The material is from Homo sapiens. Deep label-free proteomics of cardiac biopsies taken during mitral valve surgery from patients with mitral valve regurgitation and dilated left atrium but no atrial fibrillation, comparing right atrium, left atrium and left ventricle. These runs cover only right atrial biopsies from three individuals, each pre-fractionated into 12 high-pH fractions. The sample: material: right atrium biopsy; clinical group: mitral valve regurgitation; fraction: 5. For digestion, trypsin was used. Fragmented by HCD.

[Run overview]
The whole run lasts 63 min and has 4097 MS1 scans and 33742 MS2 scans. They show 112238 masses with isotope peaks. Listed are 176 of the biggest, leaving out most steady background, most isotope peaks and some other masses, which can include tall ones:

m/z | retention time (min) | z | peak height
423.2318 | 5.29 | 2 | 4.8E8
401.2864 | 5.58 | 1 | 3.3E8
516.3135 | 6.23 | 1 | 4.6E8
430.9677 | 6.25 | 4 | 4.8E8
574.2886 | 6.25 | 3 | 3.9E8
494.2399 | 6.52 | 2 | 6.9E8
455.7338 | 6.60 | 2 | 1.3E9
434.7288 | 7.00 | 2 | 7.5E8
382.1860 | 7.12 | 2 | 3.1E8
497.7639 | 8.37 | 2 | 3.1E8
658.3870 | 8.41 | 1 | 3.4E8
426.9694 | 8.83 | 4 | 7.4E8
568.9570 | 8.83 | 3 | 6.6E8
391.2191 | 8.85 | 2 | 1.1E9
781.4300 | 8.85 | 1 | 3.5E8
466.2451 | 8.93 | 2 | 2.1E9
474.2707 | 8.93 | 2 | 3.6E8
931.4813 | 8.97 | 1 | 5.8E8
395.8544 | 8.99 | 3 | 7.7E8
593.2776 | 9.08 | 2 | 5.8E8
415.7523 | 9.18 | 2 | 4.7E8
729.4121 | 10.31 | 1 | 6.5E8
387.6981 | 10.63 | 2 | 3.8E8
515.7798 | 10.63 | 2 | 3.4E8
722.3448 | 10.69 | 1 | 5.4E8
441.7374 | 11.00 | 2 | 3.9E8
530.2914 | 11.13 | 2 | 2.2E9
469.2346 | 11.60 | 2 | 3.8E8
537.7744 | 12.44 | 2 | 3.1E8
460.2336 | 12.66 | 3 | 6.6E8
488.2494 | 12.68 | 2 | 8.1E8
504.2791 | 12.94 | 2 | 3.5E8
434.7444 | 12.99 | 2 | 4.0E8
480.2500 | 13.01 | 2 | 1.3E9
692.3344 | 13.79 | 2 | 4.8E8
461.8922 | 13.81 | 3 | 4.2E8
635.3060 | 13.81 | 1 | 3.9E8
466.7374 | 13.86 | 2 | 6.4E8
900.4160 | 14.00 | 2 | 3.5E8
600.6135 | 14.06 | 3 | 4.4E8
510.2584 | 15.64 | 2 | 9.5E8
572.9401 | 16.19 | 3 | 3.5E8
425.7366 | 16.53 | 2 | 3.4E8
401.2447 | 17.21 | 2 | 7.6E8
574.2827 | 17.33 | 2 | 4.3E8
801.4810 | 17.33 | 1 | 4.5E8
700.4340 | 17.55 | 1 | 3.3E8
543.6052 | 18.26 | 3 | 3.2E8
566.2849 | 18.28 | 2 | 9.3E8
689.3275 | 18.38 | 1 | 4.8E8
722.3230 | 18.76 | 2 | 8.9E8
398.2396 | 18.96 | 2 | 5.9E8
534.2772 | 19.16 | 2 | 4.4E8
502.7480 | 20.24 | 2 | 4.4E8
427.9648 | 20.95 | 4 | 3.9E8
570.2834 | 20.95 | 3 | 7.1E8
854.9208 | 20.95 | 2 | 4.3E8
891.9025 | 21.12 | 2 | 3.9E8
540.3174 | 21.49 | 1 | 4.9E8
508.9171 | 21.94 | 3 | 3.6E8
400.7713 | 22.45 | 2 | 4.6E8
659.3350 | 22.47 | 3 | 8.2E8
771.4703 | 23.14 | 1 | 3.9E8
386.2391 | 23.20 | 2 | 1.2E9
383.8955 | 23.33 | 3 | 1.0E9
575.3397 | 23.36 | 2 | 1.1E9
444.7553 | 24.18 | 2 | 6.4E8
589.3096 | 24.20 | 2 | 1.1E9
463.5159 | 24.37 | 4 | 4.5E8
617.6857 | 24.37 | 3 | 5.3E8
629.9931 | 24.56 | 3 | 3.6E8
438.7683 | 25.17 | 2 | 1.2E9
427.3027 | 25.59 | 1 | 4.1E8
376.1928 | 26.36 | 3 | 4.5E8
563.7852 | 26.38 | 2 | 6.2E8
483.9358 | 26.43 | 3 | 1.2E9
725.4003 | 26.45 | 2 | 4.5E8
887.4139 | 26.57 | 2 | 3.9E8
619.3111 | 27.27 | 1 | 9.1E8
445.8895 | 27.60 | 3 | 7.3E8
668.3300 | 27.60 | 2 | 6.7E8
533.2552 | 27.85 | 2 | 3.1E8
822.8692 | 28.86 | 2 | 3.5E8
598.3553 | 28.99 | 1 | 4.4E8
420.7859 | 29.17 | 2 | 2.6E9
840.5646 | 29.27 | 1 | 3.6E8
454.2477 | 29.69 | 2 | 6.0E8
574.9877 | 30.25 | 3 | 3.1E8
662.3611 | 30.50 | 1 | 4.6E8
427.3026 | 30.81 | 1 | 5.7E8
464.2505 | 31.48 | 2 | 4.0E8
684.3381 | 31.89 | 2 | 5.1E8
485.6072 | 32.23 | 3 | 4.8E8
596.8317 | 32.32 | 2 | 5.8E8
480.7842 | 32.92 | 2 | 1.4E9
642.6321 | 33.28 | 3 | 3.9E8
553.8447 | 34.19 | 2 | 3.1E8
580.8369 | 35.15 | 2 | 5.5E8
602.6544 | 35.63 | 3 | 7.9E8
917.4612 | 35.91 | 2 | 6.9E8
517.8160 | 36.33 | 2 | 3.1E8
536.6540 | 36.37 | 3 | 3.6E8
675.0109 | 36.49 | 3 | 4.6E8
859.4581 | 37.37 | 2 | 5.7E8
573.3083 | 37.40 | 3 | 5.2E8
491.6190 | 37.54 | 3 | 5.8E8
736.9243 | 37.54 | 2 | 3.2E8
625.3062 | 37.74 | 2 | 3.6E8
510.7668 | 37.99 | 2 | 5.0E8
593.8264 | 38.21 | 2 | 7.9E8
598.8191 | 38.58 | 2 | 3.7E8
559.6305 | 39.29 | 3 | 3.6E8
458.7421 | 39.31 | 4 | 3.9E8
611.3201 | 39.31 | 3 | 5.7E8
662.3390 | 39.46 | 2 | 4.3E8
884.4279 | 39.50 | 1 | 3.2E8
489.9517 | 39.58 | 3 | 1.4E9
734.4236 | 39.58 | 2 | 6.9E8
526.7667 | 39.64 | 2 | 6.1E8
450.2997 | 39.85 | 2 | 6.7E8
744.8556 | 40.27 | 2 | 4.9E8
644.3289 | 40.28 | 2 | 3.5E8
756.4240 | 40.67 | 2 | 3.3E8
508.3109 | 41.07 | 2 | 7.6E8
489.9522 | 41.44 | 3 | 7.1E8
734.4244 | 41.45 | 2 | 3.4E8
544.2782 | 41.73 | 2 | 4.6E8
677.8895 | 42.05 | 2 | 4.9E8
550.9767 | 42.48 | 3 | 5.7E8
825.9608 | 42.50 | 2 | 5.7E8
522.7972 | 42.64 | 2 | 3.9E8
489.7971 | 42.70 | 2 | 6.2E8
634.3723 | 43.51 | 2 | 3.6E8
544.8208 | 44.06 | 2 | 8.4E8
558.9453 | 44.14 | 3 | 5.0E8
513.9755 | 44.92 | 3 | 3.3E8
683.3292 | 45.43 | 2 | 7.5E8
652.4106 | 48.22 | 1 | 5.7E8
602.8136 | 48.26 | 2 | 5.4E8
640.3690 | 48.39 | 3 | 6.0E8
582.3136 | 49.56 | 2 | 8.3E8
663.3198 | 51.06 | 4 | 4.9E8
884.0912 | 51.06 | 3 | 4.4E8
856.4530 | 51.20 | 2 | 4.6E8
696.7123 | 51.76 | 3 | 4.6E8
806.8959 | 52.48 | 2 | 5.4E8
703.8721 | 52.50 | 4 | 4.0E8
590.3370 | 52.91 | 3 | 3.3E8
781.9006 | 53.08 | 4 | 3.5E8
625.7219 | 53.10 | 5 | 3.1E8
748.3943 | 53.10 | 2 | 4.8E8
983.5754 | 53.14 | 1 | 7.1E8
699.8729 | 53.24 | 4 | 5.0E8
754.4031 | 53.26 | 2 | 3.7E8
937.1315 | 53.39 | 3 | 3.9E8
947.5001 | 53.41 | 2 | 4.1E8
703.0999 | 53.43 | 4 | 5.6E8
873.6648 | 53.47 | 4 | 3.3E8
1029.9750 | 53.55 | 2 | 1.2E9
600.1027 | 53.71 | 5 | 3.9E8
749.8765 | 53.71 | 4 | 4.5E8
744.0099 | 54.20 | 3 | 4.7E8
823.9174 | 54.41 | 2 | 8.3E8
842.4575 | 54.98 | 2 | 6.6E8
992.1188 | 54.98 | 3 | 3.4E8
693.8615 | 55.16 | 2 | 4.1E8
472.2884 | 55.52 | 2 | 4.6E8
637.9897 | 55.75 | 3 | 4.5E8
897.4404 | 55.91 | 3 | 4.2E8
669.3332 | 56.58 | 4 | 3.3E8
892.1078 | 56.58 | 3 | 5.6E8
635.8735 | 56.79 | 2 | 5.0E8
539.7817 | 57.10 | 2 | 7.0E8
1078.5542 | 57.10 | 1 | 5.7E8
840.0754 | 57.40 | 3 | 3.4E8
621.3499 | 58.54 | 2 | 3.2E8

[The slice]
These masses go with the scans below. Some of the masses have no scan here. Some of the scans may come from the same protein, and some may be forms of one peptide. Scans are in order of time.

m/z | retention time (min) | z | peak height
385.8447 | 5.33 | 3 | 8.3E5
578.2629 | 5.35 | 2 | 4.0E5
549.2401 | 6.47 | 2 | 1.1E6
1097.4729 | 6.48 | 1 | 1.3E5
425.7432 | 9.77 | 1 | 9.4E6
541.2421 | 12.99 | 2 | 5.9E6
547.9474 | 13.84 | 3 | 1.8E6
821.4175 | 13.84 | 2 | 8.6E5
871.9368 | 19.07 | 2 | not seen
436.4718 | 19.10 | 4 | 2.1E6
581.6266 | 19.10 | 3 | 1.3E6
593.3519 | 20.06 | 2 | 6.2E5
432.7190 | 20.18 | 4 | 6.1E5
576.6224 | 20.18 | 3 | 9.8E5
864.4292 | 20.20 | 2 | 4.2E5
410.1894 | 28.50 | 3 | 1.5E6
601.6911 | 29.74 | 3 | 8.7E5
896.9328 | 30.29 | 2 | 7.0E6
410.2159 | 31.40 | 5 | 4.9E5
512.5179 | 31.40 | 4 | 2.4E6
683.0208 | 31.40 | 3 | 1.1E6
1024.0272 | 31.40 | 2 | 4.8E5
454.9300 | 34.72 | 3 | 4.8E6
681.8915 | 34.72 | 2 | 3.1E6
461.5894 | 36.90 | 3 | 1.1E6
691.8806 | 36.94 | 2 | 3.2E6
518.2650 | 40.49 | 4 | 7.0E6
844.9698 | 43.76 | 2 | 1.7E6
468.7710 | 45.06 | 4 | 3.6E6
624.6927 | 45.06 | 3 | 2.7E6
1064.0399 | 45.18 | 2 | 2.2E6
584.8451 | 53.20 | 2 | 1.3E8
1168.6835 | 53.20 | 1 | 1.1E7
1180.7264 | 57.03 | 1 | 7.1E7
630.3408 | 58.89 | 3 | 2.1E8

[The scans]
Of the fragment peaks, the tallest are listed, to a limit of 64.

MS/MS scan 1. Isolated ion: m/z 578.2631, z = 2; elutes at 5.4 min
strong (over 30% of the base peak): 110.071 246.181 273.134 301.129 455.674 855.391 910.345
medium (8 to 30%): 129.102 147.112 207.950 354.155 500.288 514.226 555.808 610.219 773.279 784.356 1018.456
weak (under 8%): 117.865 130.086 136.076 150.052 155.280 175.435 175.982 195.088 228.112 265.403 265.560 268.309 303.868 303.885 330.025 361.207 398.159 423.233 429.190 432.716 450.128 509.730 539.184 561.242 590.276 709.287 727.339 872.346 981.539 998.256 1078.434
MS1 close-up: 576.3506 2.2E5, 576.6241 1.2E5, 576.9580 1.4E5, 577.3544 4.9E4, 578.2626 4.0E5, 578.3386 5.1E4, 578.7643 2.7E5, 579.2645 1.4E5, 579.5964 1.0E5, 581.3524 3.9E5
Assignments: 147.112 is y1+; 246.181 is y2+; 361.207 is y3+; 590.276 is y5+; 727.339 is y6+; 784.356 is y7+; 855.391 is y8+; 1018.456 is y9+; 509.730 is y9++; 301.129 is b2+; 429.190 is b4+; 398.159 is b7++; 910.345 is b8+; 455.674 is b8++; 129.102 is y1-H2O+; 130.086 is y1-NH3+; 354.155 is b3-H2O+; 273.134 is a2+; 195.088 is internal-GH; 110.071 is Imm-H; 136.076 is Imm-Y
Top candidate: HYAGHNDDVK - confident, 99%
Protein: Echinoderm microtubule-associated protein-like 1 (EML1, O00423)

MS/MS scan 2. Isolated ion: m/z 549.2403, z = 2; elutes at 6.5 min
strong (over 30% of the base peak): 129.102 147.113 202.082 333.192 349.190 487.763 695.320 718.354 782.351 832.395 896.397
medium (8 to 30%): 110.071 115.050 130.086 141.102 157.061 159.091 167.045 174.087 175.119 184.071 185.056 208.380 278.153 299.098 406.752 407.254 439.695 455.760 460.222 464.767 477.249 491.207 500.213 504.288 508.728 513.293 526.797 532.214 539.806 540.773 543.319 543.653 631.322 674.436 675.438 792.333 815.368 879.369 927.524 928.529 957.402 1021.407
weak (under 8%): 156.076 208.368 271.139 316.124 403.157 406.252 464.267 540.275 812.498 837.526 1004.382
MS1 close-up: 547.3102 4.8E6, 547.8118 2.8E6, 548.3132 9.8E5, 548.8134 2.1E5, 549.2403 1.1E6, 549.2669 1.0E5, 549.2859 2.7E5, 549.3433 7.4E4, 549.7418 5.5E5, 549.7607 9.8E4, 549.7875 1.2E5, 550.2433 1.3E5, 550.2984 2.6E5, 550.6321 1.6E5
Assignments: 147.113 is y1+; 278.153 is y2+; 349.190 is y3+; 477.249 is y4+; 695.320 is y6+; 782.351 is y7+; 896.397 is y8+; 202.082 is b2+; 316.124 is b3+; 403.157 is b4+; 129.102 is y1-H2O+; 130.086 is y1-NH3+; 460.222 is y4-NH3+; 631.322 is y6-CH4SO+; 718.354 is y7-CH4SO+; 832.395 is y8-CH4SO+; 879.369 is y8-NH3+; 439.695 is y8-H2O++; 184.071 is b2-H2O+; 185.056 is b2-NH3+; 299.098 is b3-NH3+; 174.087 is a2+; 271.139 is internal-AQA
Top candidate: SNNSM(+15.99)AQAMK - confident, 99%
Protein: Charged multivesicular body protein 2a (CHMP2A, O43633)

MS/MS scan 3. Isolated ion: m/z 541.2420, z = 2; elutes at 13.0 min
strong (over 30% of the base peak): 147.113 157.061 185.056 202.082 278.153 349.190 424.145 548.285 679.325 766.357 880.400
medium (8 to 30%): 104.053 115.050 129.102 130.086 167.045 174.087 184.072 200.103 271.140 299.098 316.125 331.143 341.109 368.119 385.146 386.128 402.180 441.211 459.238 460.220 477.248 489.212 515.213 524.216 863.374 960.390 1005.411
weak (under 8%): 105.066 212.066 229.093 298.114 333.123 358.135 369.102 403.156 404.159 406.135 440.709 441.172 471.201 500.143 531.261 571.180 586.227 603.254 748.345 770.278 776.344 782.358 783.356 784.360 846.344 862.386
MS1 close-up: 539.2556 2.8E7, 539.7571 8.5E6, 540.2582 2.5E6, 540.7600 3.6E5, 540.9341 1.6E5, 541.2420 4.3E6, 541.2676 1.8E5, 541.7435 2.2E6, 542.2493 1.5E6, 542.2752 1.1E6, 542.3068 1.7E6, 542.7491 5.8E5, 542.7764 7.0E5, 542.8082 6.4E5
Against scan 2, the neutral mass is about 16.00 Da lighter. Recurring here: scan 2's b2+, b3+, b4+, y1+, y2+, y3+ and y4+. Shifted by that mass: that scan's y6+ to 679.325, y7+ to 766.357, y8+ to 880.400.
Assignments: 147.113 is y1+; 278.153 is y2+; 349.190 is y3+; 477.248 is y4+; 548.285 is y5+; 679.325 is y6+; 766.357 is y7+; 880.400 is y8+; 440.709 is y8++; 202.082 is b2+; 316.125 is b3+; 403.156 is b4+; 129.102 is y1-H2O+; 130.086 is y1-NH3+; 459.238 is y4-H2O+; 460.220 is y4-NH3+; 531.261 is y5-NH3+; 748.345 is y7-H2O+; 862.386 is y8-H2O+; 863.374 is y8-NH3+; 489.212 is y9-NH3++; 184.072 is b2-H2O+; 185.056 is b2-NH3+; 298.114 is b3-H2O+; 299.098 is b3-NH3+; 385.146 is b4-H2O+; 386.128 is b4-NH3+; 174.087 is a2+; 200.103 is internal-AQ; 229.093 is internal-NN; 271.140 is internal-AQA; 331.143 is internal-MAQ; 333.123 is internal-NSM; 402.180 is internal-MAQA; 404.159 is internal-NSMA; 104.053 is Imm-M
Top candidate: SNNSMAQAMK - confident, 99%
Protein: Charged multivesicular body protein 2a (CHMP2A, O43633)

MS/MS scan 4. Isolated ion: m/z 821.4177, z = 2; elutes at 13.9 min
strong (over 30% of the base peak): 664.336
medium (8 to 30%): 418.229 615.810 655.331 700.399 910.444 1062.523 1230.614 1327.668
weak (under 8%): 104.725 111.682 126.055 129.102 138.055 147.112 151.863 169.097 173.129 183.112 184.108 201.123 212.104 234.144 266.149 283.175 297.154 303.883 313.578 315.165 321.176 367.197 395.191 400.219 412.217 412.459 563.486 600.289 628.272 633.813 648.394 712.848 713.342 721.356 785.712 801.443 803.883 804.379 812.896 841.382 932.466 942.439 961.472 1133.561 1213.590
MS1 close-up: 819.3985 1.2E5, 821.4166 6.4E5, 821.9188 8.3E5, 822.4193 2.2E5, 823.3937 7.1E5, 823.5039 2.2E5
Assignments: 147.112 is y1+; 234.144 is y2+; 321.176 is y3+; 418.229 is y4+; 700.399 is y7+; 801.443 is y8+; 961.472 is y9+; 1062.523 is y10+; 1133.561 is y11+; 1230.614 is y12+; 615.810 is y12++; 1327.668 is y13+; 664.336 is y13++; 721.356 is y14++; 201.123 is b2+; 315.165 is b3+; 412.217 is b4+; 841.382 is b8+; 942.439 is b9+; 129.102 is y1-H2O+; 400.219 is y4-H2O+; 1213.590 is y12-NH3+; 655.331 is y13-H2O++; 712.848 is y14-NH3++; 183.112 is b2-H2O+; 297.154 is b3-H2O+; 395.191 is b4-NH3+; 173.129 is a2+; 812.896 is parent-NH3++; 169.097 is internal-PA; 184.108 is internal-NP-CO; 212.104 is internal-NP; 266.149 is internal-PPA; 283.175 is internal-PGK; 367.197 is internal-PPAT; 628.272 is internal-PPATC(+57.02)T
Top candidate: LSNPPATC(+57.02)TPGKPSSK - confident, 99%
Protein: Transmembrane anterior posterior transformation protein 1 homolog (TAPT1, Q6NXT6)

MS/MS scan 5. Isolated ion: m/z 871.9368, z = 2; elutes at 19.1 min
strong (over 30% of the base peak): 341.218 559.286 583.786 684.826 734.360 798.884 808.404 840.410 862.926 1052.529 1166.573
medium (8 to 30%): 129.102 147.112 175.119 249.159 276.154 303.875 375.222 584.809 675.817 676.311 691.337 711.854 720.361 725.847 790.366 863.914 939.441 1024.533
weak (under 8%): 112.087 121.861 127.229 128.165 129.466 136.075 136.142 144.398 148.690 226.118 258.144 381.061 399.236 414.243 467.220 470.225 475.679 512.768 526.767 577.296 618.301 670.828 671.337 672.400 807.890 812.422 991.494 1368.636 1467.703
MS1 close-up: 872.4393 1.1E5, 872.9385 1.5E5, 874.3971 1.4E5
Assignments: 147.112 is y1+; 276.154 is y2+; 375.222 is y3+; 577.296 is y4+; 691.337 is y5+; 414.243 is b3+; 671.337 is b5+; 808.404 is b6+; 939.441 is b7+; 470.225 is b7++; 1052.529 is b8+; 526.767 is b8++; 1166.573 is b9+; 583.786 is b9++; 1368.636 is b10+; 684.826 is b10++; 1467.703 is b11+; 734.360 is b11++; 798.884 is b12++; 129.102 is y1-H2O+; 258.144 is y2-H2O+; 559.286 is y4-H2O+; 675.817 is b10-H2O++; 676.311 is b10-NH3++; 725.847 is b11-NH3++; 790.366 is b12-NH3++; 1024.533 is a8+; 862.926 is parent-H2O++; 112.087 is Imm-R-NH3
Top candidate: RKEQEHMINW(+15.99)VEK - probable, 90%
Protein: ATP synthase peripheral stalk subunit b, mitochondrial (ATP5PB, P24539)

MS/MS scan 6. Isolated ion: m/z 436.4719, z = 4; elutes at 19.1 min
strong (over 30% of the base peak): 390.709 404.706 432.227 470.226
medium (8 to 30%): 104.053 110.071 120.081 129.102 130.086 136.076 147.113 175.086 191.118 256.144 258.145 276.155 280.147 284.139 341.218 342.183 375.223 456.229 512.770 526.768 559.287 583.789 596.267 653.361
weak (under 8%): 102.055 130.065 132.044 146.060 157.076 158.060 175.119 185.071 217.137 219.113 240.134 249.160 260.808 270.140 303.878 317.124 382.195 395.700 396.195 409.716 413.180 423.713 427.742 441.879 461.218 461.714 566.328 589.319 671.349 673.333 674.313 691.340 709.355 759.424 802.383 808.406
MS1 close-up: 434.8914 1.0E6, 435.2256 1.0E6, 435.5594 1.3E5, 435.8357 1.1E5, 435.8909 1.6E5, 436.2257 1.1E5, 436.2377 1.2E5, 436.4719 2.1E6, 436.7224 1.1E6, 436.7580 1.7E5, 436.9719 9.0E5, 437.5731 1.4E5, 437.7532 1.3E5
Same neutral mass as scan 5, at another charge and at about the same time. Recurring here: that scan's b6+, b7++, b8++, b9++, y1+, y2+, y3+ and y5+.
Assignments: 147.113 is y1+; 276.155 is y2+; 375.223 is y3+; 691.340 is y5+; 671.349 is b5+; 808.406 is b6+; 404.706 is b6++; 270.140 is b6+++; 470.226 is b7++; 526.768 is b8++; 583.789 is b9++; 129.102 is y1-H2O+; 130.086 is y1-NH3+; 258.145 is y2-H2O+; 559.287 is y4-H2O+; 280.147 is y4-H2O++; 673.333 is y5-H2O+; 674.313 is y5-NH3+; 395.700 is b6-H2O++; 396.195 is b6-NH3++; 461.218 is b7-H2O++; 461.714 is b7-NH3++; 317.124 is internal-NW(+15.99); 102.055 is Imm-E; 104.053 is Imm-M; 110.071 is Imm-H
Top candidate: RKEQEHMINW(+15.99)VEK - probable, 90%
Protein: ATP synthase peripheral stalk subunit b, mitochondrial (ATP5PB, P24539)

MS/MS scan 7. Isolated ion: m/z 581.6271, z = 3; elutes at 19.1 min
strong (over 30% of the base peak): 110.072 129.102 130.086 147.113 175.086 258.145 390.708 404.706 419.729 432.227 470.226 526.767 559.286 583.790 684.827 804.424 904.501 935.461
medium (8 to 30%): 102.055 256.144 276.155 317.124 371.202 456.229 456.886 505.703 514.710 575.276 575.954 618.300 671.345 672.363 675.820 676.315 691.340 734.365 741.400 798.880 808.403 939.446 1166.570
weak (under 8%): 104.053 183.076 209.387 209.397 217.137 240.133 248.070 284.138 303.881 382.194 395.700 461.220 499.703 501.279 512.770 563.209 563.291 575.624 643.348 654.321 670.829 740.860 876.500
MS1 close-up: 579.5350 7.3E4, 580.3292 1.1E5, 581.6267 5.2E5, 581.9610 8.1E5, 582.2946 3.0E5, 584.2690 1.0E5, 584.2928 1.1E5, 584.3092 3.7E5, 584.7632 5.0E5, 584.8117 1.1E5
Same neutral mass as scan 5, in a different charge state and at about the same time. The peaks in common include that scan's b9+, b9++, b10++, b11++, b12++, y1+, y2+ and y5+.
Assignments: 147.113 is y1+; 276.155 is y2+; 691.340 is y5+; 804.424 is y6+; 935.461 is y7+; 671.345 is b5+; 808.403 is b6+; 404.706 is b6++; 939.446 is b7+; 470.226 is b7++; 526.767 is b8++; 1166.570 is b9+; 583.790 is b9++; 684.827 is b10++; 734.365 is b11++; 798.880 is b12++; 129.102 is y1-H2O+; 130.086 is y1-NH3+; 258.145 is y2-H2O+; 559.286 is y4-H2O+; 654.321 is b5-NH3+; 395.700 is b6-H2O++; 461.220 is b7-H2O++; 575.276 is b9-NH3++; 675.820 is b10-H2O++; 676.315 is b10-NH3++; 643.348 is a5+; 575.624 is parent-H2O+++; 575.954 is parent-NH3+++; 317.124 is internal-NW(+15.99); 102.055 is Imm-E; 104.053 is Imm-M; 110.072 is Imm-H
Top candidate: RKEQEHMINW(+15.99)VEK - probable, 90%
Protein: ATP synthase peripheral stalk subunit b, mitochondrial (ATP5PB, P24539)

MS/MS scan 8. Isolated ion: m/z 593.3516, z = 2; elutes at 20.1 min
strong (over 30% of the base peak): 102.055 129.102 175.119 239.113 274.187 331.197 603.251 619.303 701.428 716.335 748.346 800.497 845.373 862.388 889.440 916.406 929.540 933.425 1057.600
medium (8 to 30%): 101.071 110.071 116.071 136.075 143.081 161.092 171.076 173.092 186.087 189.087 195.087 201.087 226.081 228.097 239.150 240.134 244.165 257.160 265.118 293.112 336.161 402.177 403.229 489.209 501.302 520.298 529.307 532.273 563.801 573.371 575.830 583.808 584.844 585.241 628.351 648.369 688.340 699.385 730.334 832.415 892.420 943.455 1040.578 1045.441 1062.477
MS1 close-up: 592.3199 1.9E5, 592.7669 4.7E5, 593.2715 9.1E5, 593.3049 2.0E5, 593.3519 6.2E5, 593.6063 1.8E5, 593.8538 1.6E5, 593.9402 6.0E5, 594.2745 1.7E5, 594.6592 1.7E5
Assignments: 175.119 is y1+; 573.371 is y5+; 701.428 is y6+; 800.497 is y7+; 929.540 is y8+; 1057.600 is y9+; 529.307 is y9++; 257.160 is b2+; 1040.578 is y9-NH3+; 520.298 is y9-H2O++; 239.150 is b2-H2O+; 240.134 is b2-NH3+; 101.071 is Imm-Q; 102.055 is Imm-E
Top candidate: KQEVQTAILR - confident, 99%
Protein: Apoptosis-stimulating of p53 protein 1 (PPP1R13B, Q96KQ4)

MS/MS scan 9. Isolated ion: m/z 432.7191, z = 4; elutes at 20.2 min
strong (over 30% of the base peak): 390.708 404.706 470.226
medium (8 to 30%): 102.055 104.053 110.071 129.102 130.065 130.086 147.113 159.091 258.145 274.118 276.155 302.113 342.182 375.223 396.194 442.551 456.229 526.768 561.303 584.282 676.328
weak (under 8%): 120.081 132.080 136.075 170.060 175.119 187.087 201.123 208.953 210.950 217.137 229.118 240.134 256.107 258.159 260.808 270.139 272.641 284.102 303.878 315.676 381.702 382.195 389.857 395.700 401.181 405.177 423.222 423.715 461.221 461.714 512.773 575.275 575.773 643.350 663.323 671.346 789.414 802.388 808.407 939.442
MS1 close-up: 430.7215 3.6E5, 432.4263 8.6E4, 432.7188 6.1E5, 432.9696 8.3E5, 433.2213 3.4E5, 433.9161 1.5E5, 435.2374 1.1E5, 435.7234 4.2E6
Compared with scan 6, the neutral mass is about 15.01 Da lighter. The peaks in common include scan 6's b6+, b6++, b6+++, b7++, b8++, y1+, y2+ and y3+. Moved by the same mass: scan 6's y5+ to 676.328.
Assignments: 147.113 is y1+; 276.155 is y2+; 375.223 is y3+; 561.303 is y4+; 676.328 is y5+; 789.414 is y6+; 396.194 is y9+++; 671.346 is b5+; 808.407 is b6+; 404.706 is b6++; 270.139 is b6+++; 939.442 is b7+; 470.226 is b7++; 526.768 is b8++; 584.282 is b9++; 389.857 is b9+++; 129.102 is y1-H2O+; 130.086 is y1-NH3+; 258.145 is y2-H2O+; 272.641 is y4-NH3++; 395.700 is b6-H2O++; 461.221 is b7-H2O++; 461.714 is b7-NH3++; 575.275 is b9-H2O++; 575.773 is b9-NH3++; 643.350 is a5+; 201.123 is internal-IN(+0.98)-CO; 229.118 is internal-IN(+0.98); 274.118 is internal-N(+0.98)W-CO; 302.113 is internal-N(+0.98)W; 401.181 is internal-N(+0.98)WV; 102.055 is Imm-E; 104.053 is Imm-M; 110.071 is Imm-H; 159.091 is Imm-W
Top candidate: RKEQEHMIN(+0.98)WVEK - confident, 99%
Protein: ATP synthase peripheral stalk subunit b, mitochondrial (ATP5PB, P24539)

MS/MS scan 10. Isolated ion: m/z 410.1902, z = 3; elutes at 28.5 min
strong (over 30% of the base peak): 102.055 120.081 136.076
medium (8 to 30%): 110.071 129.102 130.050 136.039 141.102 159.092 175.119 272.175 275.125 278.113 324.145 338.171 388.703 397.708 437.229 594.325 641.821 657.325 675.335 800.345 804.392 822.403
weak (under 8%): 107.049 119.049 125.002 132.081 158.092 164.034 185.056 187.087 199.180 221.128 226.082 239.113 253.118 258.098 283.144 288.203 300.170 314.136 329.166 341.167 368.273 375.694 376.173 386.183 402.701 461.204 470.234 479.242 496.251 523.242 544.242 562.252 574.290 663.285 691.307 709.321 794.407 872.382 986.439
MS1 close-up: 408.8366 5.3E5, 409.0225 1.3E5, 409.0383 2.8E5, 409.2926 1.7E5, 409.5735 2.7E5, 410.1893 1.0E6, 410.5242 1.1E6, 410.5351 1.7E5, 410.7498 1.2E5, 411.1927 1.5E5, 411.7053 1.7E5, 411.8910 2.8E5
Assignments: none
Top candidate: not identified

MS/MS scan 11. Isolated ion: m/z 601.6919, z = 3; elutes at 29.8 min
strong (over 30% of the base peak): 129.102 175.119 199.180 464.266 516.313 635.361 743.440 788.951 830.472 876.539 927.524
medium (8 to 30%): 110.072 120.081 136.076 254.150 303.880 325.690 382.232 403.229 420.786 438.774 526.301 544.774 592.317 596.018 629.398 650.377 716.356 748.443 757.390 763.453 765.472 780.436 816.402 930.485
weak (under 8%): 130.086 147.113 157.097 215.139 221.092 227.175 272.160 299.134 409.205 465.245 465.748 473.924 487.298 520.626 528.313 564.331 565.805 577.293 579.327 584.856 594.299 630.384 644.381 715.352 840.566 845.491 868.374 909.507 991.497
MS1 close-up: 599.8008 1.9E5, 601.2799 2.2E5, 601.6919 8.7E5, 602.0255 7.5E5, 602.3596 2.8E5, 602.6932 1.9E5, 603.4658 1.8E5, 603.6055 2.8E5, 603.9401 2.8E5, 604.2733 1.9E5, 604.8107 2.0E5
Assignments: 175.119 is y1+; 403.229 is y3+; 516.313 is y4+; 629.398 is y5+; 743.440 is y6+; 830.472 is y7+; 927.524 is y8+; 464.266 is y8++; 528.313 is y9++; 584.856 is y10++; 788.951 is y13++; 526.301 is y13+++; 845.491 is y14++; 227.175 is b2+; 635.361 is b5+; 748.443 is b6+; 876.539 is b7+; 438.774 is b7++; 487.298 is b8++; 644.381 is b11++; 909.507 is y8-H2O+; 780.436 is y13-NH3++; 579.327 is b10-NH3++; 199.180 is a2+; 596.018 is parent-NH3+++; 299.134 is internal-PSN; 110.072 is Imm-H
Top candidate: IIHRDIKPSNILLDR - confident, 99%
Protein: Dual specificity mitogen-activated protein kinase kinase 4 (MAP2K4, P45985)

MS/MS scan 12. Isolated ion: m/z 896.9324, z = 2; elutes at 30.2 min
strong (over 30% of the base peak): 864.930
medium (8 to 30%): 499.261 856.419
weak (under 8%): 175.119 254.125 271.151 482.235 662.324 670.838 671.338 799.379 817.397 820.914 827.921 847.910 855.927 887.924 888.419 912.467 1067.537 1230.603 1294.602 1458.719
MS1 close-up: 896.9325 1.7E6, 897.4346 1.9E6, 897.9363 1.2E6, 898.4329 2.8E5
Assignments: 175.119 is y1+; 1294.602 is y10+; 271.151 is b2+; 499.261 is b4+; 662.324 is b5+; 799.379 is b6+; 912.467 is b7+; 670.838 is b11++; 817.397 is y7-CH4SO+; 1067.537 is y9-CH4SO+; 1230.603 is y10-CH4SO+; 1458.719 is y12-CH4SO+; 254.125 is b2-NH3+; 482.235 is b4-NH3+; 864.930 is parent-CH4SO++; 887.924 is parent-H2O++; 888.419 is parent-NH3++; 671.338 is b11++ iso1
Top candidate: NRLDYHISVQNM(+15.99)MR - possible, 50%; or NRLDYHISVQNMM(+15.99)R - possible, 45%
Positional isomers that this scan does not fully resolve.
Protein: ATP synthase peripheral stalk subunit b, mitochondrial (ATP5PB, P24539)

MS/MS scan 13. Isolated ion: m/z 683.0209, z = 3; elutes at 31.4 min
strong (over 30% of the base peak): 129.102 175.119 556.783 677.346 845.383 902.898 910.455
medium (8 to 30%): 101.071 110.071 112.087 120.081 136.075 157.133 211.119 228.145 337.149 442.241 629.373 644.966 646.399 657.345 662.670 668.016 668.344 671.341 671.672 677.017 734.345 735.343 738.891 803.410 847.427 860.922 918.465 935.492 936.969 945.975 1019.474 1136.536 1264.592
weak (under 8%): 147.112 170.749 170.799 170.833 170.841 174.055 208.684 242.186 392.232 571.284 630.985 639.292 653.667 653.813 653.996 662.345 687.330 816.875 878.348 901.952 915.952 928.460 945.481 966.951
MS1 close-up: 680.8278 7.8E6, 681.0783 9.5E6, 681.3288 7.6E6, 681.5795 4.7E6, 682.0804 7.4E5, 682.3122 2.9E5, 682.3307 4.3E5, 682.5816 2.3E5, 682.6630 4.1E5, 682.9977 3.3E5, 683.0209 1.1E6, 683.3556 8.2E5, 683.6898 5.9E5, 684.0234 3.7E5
Assignments: 175.119 is y1+; 646.399 is y5+; 392.232 is y6++; 738.891 is y11++; 803.410 is y12++; 860.922 is y13++; 910.455 is y14++; 228.145 is b2+; 442.241 is b4+; 571.284 is b5+; 734.345 is b6+; 847.427 is b7+; 918.465 is b8+; 1136.536 is b9+; 1264.592 is b10+; 936.969 is b15++; 629.373 is y5-NH3+; 556.783 is y8-NH3++; 901.952 is y14-NH3++; 211.119 is b2-NH3+; 928.460 is b15-NH3++; 677.017 is parent-H2O+++; 677.346 is parent-NH3+++; 101.071 is Imm-Q; 110.071 is Imm-H; 112.087 is Imm-R-NH3; 136.075 is Imm-Y
Top candidate: ARVDEYLAW(+31.99)QHTTLRR - probable, 90%
Protein: Glutathione S-transferase theta-1 (GSTT1, P30711)

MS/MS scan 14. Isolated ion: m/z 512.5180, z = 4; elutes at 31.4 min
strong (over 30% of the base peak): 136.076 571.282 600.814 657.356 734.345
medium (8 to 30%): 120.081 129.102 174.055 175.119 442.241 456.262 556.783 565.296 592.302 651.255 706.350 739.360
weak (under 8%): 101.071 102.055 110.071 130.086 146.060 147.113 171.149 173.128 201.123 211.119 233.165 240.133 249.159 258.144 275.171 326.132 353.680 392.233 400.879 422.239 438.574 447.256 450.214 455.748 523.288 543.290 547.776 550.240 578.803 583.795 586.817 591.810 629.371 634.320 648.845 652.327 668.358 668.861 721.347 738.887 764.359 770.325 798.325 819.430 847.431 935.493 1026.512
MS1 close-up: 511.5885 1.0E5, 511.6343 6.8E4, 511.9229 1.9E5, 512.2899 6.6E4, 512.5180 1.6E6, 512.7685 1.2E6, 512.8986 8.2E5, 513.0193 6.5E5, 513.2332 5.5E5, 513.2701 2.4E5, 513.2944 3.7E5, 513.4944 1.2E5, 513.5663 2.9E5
Same neutral mass as scan 13, in a different charge state and at about the same time. Shared peaks include that scan's b4+, b5+, b6+, b7+, y1+, y6++ and y11++.
Assignments: 175.119 is y1+; 392.233 is y6++; 456.262 is y7++; 565.296 is y8++; 600.814 is y9++; 400.879 is y9+++; 657.356 is y10++; 438.574 is y10+++; 738.887 is y11++; 442.241 is b4+; 571.282 is b5+; 734.345 is b6+; 847.431 is b7+; 629.371 is y5-NH3+; 447.256 is y7-H2O++; 556.783 is y8-NH3++; 591.810 is y9-H2O++; 592.302 is y9-NH3++; 648.845 is y10-NH3++; 211.119 is b2-NH3+; 543.290 is a5+; 706.350 is a6+; 819.430 is a7+; 101.071 is Imm-Q; 102.055 is Imm-E; 110.071 is Imm-H; 136.076 is Imm-Y
Top candidate: ARVDEYLAW(+31.99)QHTTLRR - probable, 90%
Protein: Glutathione S-transferase theta-1 (GSTT1, P30711)

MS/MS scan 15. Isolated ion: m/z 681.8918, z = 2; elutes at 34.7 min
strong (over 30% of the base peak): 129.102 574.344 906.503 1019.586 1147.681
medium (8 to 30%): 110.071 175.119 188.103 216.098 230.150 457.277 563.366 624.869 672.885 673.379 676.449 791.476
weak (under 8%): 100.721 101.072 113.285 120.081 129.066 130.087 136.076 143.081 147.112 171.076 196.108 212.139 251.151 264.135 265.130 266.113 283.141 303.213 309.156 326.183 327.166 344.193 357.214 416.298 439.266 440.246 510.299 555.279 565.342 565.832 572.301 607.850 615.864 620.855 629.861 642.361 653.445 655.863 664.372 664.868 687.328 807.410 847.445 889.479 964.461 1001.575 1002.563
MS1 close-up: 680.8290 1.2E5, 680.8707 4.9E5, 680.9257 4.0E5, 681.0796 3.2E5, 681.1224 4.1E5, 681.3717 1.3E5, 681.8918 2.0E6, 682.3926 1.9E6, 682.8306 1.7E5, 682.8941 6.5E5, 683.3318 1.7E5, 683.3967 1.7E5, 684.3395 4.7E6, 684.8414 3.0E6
Assignments: 175.119 is y1+; 303.213 is y2+; 416.298 is y3+; 563.366 is y4+; 676.449 is y5+; 791.476 is y6+; 906.503 is y7+; 1019.586 is y8+; 510.299 is y8++; 1147.681 is y9+; 574.344 is y9++; 624.869 is y10++; 216.098 is b2+; 344.193 is b3+; 457.277 is b4+; 572.301 is b5+; 687.328 is b6+; 889.479 is y7-NH3+; 1001.575 is y8-H2O+; 1002.563 is y8-NH3+; 565.342 is y9-H2O++; 565.832 is y9-NH3++; 615.864 is y10-H2O++; 326.183 is b3-H2O+; 327.166 is b3-NH3+; 439.266 is b4-H2O+; 440.246 is b4-NH3+; 555.279 is b5-NH3+; 188.103 is a2+; 672.885 is parent-H2O++; 673.379 is parent-NH3++; 212.139 is internal-TK-H2O; 230.150 is internal-TK; 357.214 is internal-KLD; 120.081 is Imm-F
Top candidate: NTKLDDLFLKR - confident, 99%
Protein: Leucine-rich PPR motif-containing protein, mitochondrial (LRPPRC, P42704)

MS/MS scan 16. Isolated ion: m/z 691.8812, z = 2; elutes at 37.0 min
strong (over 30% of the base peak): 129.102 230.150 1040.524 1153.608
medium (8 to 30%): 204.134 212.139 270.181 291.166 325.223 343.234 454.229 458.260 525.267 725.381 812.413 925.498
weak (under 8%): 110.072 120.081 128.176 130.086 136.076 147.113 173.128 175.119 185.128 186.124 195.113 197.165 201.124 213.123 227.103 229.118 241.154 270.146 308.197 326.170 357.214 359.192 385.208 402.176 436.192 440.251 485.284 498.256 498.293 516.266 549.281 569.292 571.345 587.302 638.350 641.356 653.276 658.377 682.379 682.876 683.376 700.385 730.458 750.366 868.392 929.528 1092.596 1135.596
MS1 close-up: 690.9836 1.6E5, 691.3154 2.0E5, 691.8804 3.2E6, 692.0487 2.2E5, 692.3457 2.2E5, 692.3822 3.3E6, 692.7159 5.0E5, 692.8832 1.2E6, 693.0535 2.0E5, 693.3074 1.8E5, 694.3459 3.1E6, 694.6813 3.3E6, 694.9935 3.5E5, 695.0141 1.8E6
Assignments: 147.113 is y1+; 204.134 is y2+; 291.166 is y3+; 454.229 is y4+; 525.267 is y5+; 638.350 is y6+; 725.381 is y7+; 812.413 is y8+; 925.498 is y9+; 1040.524 is y10+; 1153.608 is y11+; 641.356 is y12++; 230.150 is b2+; 343.234 is b3+; 458.260 is b4+; 571.345 is b5+; 658.377 is b6+; 929.528 is b9+; 1092.596 is b10+; 129.102 is y1-H2O+; 130.086 is y1-NH3+; 186.124 is y2-H2O+; 1135.596 is y11-H2O+; 212.139 is b2-H2O+; 213.123 is b2-NH3+; 325.223 is b3-H2O+; 440.251 is b4-H2O+; 682.876 is parent-H2O++; 173.128 is internal-LS-CO; 185.128 is internal-LA; 201.124 is internal-LS; 229.118 is internal-LD; 357.214 is internal-KLD; 359.192 is internal-SSLA; 136.076 is Imm-Y; 683.376 is parent-H2O++ iso1
Top candidate: TKLDLSSLAYSGK - confident, 99%
Protein: Frataxin, mitochondrial (FXN, Q16595)

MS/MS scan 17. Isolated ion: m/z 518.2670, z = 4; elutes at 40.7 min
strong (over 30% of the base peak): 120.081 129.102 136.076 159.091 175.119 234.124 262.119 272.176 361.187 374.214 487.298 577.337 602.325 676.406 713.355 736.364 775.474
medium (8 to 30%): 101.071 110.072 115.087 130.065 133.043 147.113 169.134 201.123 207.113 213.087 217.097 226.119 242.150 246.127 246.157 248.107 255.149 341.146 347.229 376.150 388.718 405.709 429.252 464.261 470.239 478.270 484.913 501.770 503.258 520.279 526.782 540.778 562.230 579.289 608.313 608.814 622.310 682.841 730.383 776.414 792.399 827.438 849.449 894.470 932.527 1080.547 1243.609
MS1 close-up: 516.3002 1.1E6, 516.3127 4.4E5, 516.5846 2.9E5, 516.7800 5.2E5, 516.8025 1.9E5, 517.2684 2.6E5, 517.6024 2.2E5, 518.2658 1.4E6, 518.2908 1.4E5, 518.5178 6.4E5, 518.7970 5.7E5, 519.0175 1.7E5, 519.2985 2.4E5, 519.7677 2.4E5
Assignments: 175.119 is y1+; 246.157 is y2+; 374.214 is y3+; 487.298 is y4+; 602.325 is y5+; 730.383 is y6+; 827.438 is y7+; 894.470 is b7+; 1080.547 is b8+; 540.778 is b8++; 1243.609 is b9+; 622.310 is b9++; 713.355 is y6-NH3+; 405.709 is y7-NH3++; 341.146 is internal-PQD; 376.150 is internal-PDY; 562.230 is internal-PDYW; 101.071 is Imm-Q; 136.076 is Imm-Y; 159.091 is Imm-W
Top candidate: KYKVPDYWYPQDLQAR - confident, 99%
Protein: Glutathione S-transferase theta-1 (GSTT1, P30711)

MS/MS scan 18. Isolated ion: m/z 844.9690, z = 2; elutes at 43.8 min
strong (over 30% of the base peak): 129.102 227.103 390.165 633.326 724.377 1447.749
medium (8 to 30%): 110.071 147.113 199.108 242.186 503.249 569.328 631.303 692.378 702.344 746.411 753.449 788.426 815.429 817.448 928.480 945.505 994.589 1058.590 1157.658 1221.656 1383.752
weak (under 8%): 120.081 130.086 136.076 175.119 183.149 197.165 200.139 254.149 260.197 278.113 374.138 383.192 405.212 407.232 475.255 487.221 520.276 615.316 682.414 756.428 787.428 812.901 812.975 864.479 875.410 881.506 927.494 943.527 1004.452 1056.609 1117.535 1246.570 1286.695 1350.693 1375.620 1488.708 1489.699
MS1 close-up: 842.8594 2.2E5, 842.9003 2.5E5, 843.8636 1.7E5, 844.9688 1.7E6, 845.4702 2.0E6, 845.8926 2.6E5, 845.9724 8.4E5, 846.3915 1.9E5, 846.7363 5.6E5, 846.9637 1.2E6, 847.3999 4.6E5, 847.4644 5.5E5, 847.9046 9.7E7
Assignments: 147.113 is y1+; 260.197 is y2+; 407.232 is y3+; 633.326 is y5+; 746.411 is y6+; 817.448 is y7+; 945.505 is y8+; 1058.590 is y9+; 1221.656 is y10+; 1350.693 is y11+; 1447.749 is y12+; 724.377 is y12++; 788.426 is y13++; 242.186 is b2+; 943.527 is b8+; 1056.609 is b9+; 129.102 is y1-H2O+; 130.086 is y1-NH3+; 569.328 is y5-CH4SO+; 615.316 is y5-H2O+; 682.414 is y6-CH4SO+; 753.449 is y7-CH4SO+; 881.506 is y8-CH4SO+; 927.494 is y8-H2O+; 928.480 is y8-NH3+; 994.589 is y9-CH4SO+; 1157.658 is y10-CH4SO+; 1286.695 is y11-CH4SO+; 1383.752 is y12-CH4SO+; 692.378 is y12-CH4SO++; 756.428 is y13-CH4SO++; 199.108 is internal-PE-CO; 227.103 is internal-PE; 374.138 is internal-PEM(+15.99); 390.165 is internal-PEY; 405.212 is internal-YLQ; 487.221 is internal-LPEM(+15.99); 503.249 is internal-PEYL; 702.344 is internal-PEYLQA; 136.076 is Imm-Y
Top candidate: LKPEYLQALPEM(+15.99)LK - confident, 99%
Protein: Glutathione S-transferase Mu 2 (GSTM2, P28161)

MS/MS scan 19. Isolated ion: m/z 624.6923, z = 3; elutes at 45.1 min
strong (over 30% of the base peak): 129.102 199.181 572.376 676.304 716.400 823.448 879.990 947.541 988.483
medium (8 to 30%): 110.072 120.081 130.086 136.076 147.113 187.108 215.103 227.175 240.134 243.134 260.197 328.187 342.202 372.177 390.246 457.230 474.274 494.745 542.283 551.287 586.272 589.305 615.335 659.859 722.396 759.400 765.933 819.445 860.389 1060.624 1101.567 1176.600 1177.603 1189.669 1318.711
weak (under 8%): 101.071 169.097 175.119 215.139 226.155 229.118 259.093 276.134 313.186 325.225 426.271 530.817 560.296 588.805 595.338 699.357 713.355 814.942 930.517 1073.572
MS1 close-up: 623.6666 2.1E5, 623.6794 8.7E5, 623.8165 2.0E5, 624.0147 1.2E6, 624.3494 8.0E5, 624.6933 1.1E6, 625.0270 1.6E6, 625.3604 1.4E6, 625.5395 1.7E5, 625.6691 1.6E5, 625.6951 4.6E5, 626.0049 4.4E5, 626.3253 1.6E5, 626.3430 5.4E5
Assignments: 147.113 is y1+; 722.396 is y6+; 947.541 is y8+; 474.274 is y8++; 1060.624 is y9+; 530.817 is y9++; 1189.669 is y10+; 595.338 is y10++; 1318.711 is y11+; 659.859 is y11++; 716.400 is y12++; 765.933 is y13++; 823.448 is y14++; 879.990 is y15++; 227.175 is b2+; 342.202 is b3+; 129.102 is y1-H2O+; 130.086 is y1-NH3+; 930.517 is y8-NH3+; 814.942 is y14-NH3++; 199.181 is a2+; 187.108 is internal-DV-CO; 215.103 is internal-DV; 215.139 is internal-LE-CO; 226.155 is internal-PK; 229.118 is internal-LD; 243.134 is internal-LE; 259.093 is internal-EE; 328.187 is internal-LDV; 372.177 is internal-LEE; 457.230 is internal-DVLE; 136.076 is Imm-Y
Top candidate: ILDVLEEIPKNAAYRK - confident, 99%
Protein: NADH dehydrogenase [ubiquinone] 1 alpha subcomplex subunit 5 (NDUFA5, Q16718)

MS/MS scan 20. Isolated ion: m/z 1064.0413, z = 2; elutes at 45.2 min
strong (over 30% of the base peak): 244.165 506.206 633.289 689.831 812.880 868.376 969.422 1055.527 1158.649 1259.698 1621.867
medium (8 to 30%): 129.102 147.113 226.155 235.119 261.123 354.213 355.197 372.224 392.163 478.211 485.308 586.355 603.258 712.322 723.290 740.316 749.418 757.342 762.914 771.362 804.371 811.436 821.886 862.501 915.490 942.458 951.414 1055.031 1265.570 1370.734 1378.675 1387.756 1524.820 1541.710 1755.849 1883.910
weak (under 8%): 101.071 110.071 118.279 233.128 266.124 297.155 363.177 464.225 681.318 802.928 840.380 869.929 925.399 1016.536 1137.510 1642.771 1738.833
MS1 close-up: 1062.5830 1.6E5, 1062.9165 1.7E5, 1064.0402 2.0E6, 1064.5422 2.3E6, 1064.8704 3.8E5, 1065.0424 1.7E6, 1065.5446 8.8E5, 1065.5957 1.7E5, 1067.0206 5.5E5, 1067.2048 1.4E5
Assignments: none
Top candidate: none found

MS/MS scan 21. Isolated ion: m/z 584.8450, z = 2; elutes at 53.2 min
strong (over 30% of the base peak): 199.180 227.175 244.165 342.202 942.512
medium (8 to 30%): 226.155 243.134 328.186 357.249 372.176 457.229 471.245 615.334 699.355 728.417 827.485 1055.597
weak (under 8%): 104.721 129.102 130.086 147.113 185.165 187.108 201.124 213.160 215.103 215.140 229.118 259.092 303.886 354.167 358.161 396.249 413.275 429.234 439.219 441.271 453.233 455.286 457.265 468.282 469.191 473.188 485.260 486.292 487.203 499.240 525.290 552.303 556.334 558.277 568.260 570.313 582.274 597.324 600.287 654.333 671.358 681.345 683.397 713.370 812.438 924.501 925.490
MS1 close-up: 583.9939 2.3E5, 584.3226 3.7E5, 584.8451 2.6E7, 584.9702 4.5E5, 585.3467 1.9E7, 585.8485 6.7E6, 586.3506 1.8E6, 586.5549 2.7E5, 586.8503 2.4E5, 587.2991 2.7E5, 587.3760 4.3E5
Relative to scan 19, this peptide measures about 703.38 Da lighter. Recurring here: that scan's b2+, b3+ and y1+. Moved by the same mass: that scan's y8+ to 244.165 (y2+ here), y9+ to 357.249 (y3+ here), y10+ to 486.292 (y4+ here), y11+ to 615.334 (y5+ here).
Assignments: 147.113 is y1+; 244.165 is y2+; 357.249 is y3+; 486.292 is y4+; 615.334 is y5+; 728.417 is y6+; 827.485 is y7+; 942.512 is y8+; 1055.597 is y9+; 227.175 is b2+; 342.202 is b3+; 441.271 is b4+; 683.397 is b6+; 812.438 is b7+; 129.102 is y1-H2O+; 130.086 is y1-NH3+; 226.155 is y2-H2O+; 468.282 is y4-H2O+; 597.324 is y5-H2O+; 924.501 is y8-H2O+; 925.490 is y8-NH3+; 199.180 is a2+; 413.275 is a4+; 185.165 is internal-VL-CO; 187.108 is internal-DV-CO; 201.124 is internal-LD-CO; 213.160 is internal-VL; 215.103 is internal-DV; 215.140 is internal-LE-CO; 229.118 is internal-LD; 243.134 is internal-LE; 259.092 is internal-EE; 328.186 is internal-LDV; 354.167 is internal-LEE-H2O; 372.176 is internal-LEE; 457.229 is internal-DVLE; 471.245 is internal-VLEE; 485.260 is internal-LEEI
Top candidate: ILDVLEEIPK - confident, 99%
Protein: NADH dehydrogenase [ubiquinone] 1 alpha subcomplex subunit 5 (NDUFA5, Q16718)

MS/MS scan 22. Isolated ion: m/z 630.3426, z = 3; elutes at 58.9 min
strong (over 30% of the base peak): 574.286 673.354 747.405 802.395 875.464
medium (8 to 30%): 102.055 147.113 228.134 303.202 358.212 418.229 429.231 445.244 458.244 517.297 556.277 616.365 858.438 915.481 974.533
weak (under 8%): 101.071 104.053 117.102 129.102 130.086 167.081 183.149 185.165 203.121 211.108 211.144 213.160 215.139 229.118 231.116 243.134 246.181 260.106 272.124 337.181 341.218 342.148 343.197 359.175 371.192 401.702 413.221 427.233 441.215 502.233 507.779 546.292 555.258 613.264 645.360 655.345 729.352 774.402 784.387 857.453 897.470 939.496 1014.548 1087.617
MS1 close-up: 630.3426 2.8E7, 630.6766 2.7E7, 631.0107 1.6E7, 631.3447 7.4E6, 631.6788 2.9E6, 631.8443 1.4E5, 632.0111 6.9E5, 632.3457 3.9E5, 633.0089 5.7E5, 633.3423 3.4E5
Assignments: none
Top candidate: unidentified

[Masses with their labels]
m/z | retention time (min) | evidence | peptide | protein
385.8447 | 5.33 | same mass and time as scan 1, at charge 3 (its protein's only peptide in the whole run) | HYAGHNDDVK | EML1 (rests on one peptide)
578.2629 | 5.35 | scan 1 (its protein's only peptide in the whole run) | HYAGHNDDVK | EML1 (rests on one peptide)
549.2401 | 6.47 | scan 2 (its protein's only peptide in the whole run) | SNNSM(+15.99)AQAMK | CHMP2A (rests on one peptide)
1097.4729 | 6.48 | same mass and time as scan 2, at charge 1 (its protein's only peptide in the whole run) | SNNSM(+15.99)AQAMK | CHMP2A (rests on one peptide)
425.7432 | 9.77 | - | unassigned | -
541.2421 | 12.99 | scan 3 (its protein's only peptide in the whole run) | SNNSMAQAMK | CHMP2A (rests on one peptide)
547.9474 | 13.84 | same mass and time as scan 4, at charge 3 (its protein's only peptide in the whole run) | LSNPPATC(+57.02)TPGKPSSK | TAPT1 (rests on one peptide)
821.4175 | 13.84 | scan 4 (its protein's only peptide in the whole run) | LSNPPATC(+57.02)TPGKPSSK | TAPT1 (rests on one peptide)
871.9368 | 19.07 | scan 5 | RKEQEHMINW(+15.99)VEK | ATP5PB
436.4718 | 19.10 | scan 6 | RKEQEHMINW(+15.99)VEK | ATP5PB
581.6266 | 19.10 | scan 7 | RKEQEHMINW(+15.99)VEK | ATP5PB
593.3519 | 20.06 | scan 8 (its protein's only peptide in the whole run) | KQEVQTAILR | PPP1R13B (rests on one peptide)
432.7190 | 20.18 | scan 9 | RKEQEHMIN(+0.98)WVEK | ATP5PB
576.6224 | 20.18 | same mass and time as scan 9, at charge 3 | RKEQEHMIN(+0.98)WVEK | ATP5PB
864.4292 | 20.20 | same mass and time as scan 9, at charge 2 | RKEQEHMIN(+0.98)WVEK | ATP5PB
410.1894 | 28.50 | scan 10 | unassigned | -
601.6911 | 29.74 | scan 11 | IIHRDIKPSNILLDR | MAP2K4
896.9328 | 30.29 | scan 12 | NRLDYHISVQNM(+15.99)MR (site uncertain) | ATP5PB
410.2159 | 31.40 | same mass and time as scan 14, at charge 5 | ARVDEYLAW(+31.99)QHTTLRR | GSTT1
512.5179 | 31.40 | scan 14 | ARVDEYLAW(+31.99)QHTTLRR | GSTT1
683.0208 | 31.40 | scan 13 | ARVDEYLAW(+31.99)QHTTLRR | GSTT1
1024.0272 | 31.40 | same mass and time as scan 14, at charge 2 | ARVDEYLAW(+31.99)QHTTLRR | GSTT1
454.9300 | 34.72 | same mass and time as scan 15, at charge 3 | NTKLDDLFLKR | LRPPRC
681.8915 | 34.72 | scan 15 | NTKLDDLFLKR | LRPPRC
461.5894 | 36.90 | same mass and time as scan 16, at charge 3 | TKLDLSSLAYSGK | FXN
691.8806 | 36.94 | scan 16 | TKLDLSSLAYSGK | FXN
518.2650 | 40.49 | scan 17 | KYKVPDYWYPQDLQAR | GSTT1
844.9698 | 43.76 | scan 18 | LKPEYLQALPEM(+15.99)LK | GSTM2
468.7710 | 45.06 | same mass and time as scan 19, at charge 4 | ILDVLEEIPKNAAYRK | NDUFA5
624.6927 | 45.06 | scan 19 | ILDVLEEIPKNAAYRK | NDUFA5
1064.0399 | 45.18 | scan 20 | unassigned | -
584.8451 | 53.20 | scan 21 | ILDVLEEIPK | NDUFA5
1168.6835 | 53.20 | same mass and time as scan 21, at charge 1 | ILDVLEEIPK | NDUFA5
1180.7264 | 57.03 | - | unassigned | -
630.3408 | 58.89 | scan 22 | unassigned | -

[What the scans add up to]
- Scans 5, 6, 7, 9 and 12: 2 peptides of ATP synthase peripheral stalk subunit b, mitochondrial (ATP5PB, P24539). These scans cover residues 195-221 of its 256 residues.
- Scans 13, 14 and 17: 2 peptides of Glutathione S-transferase theta-1 (GSTT1, P30711). These scans cover residues 77-108 of its 240 residues.
- Scans 19 and 21: 2 peptides of NADH dehydrogenase [ubiquinone] 1 alpha subcomplex subunit 5 (NDUFA5, Q16718). These scans cover residues 31-46 of its 116 residues.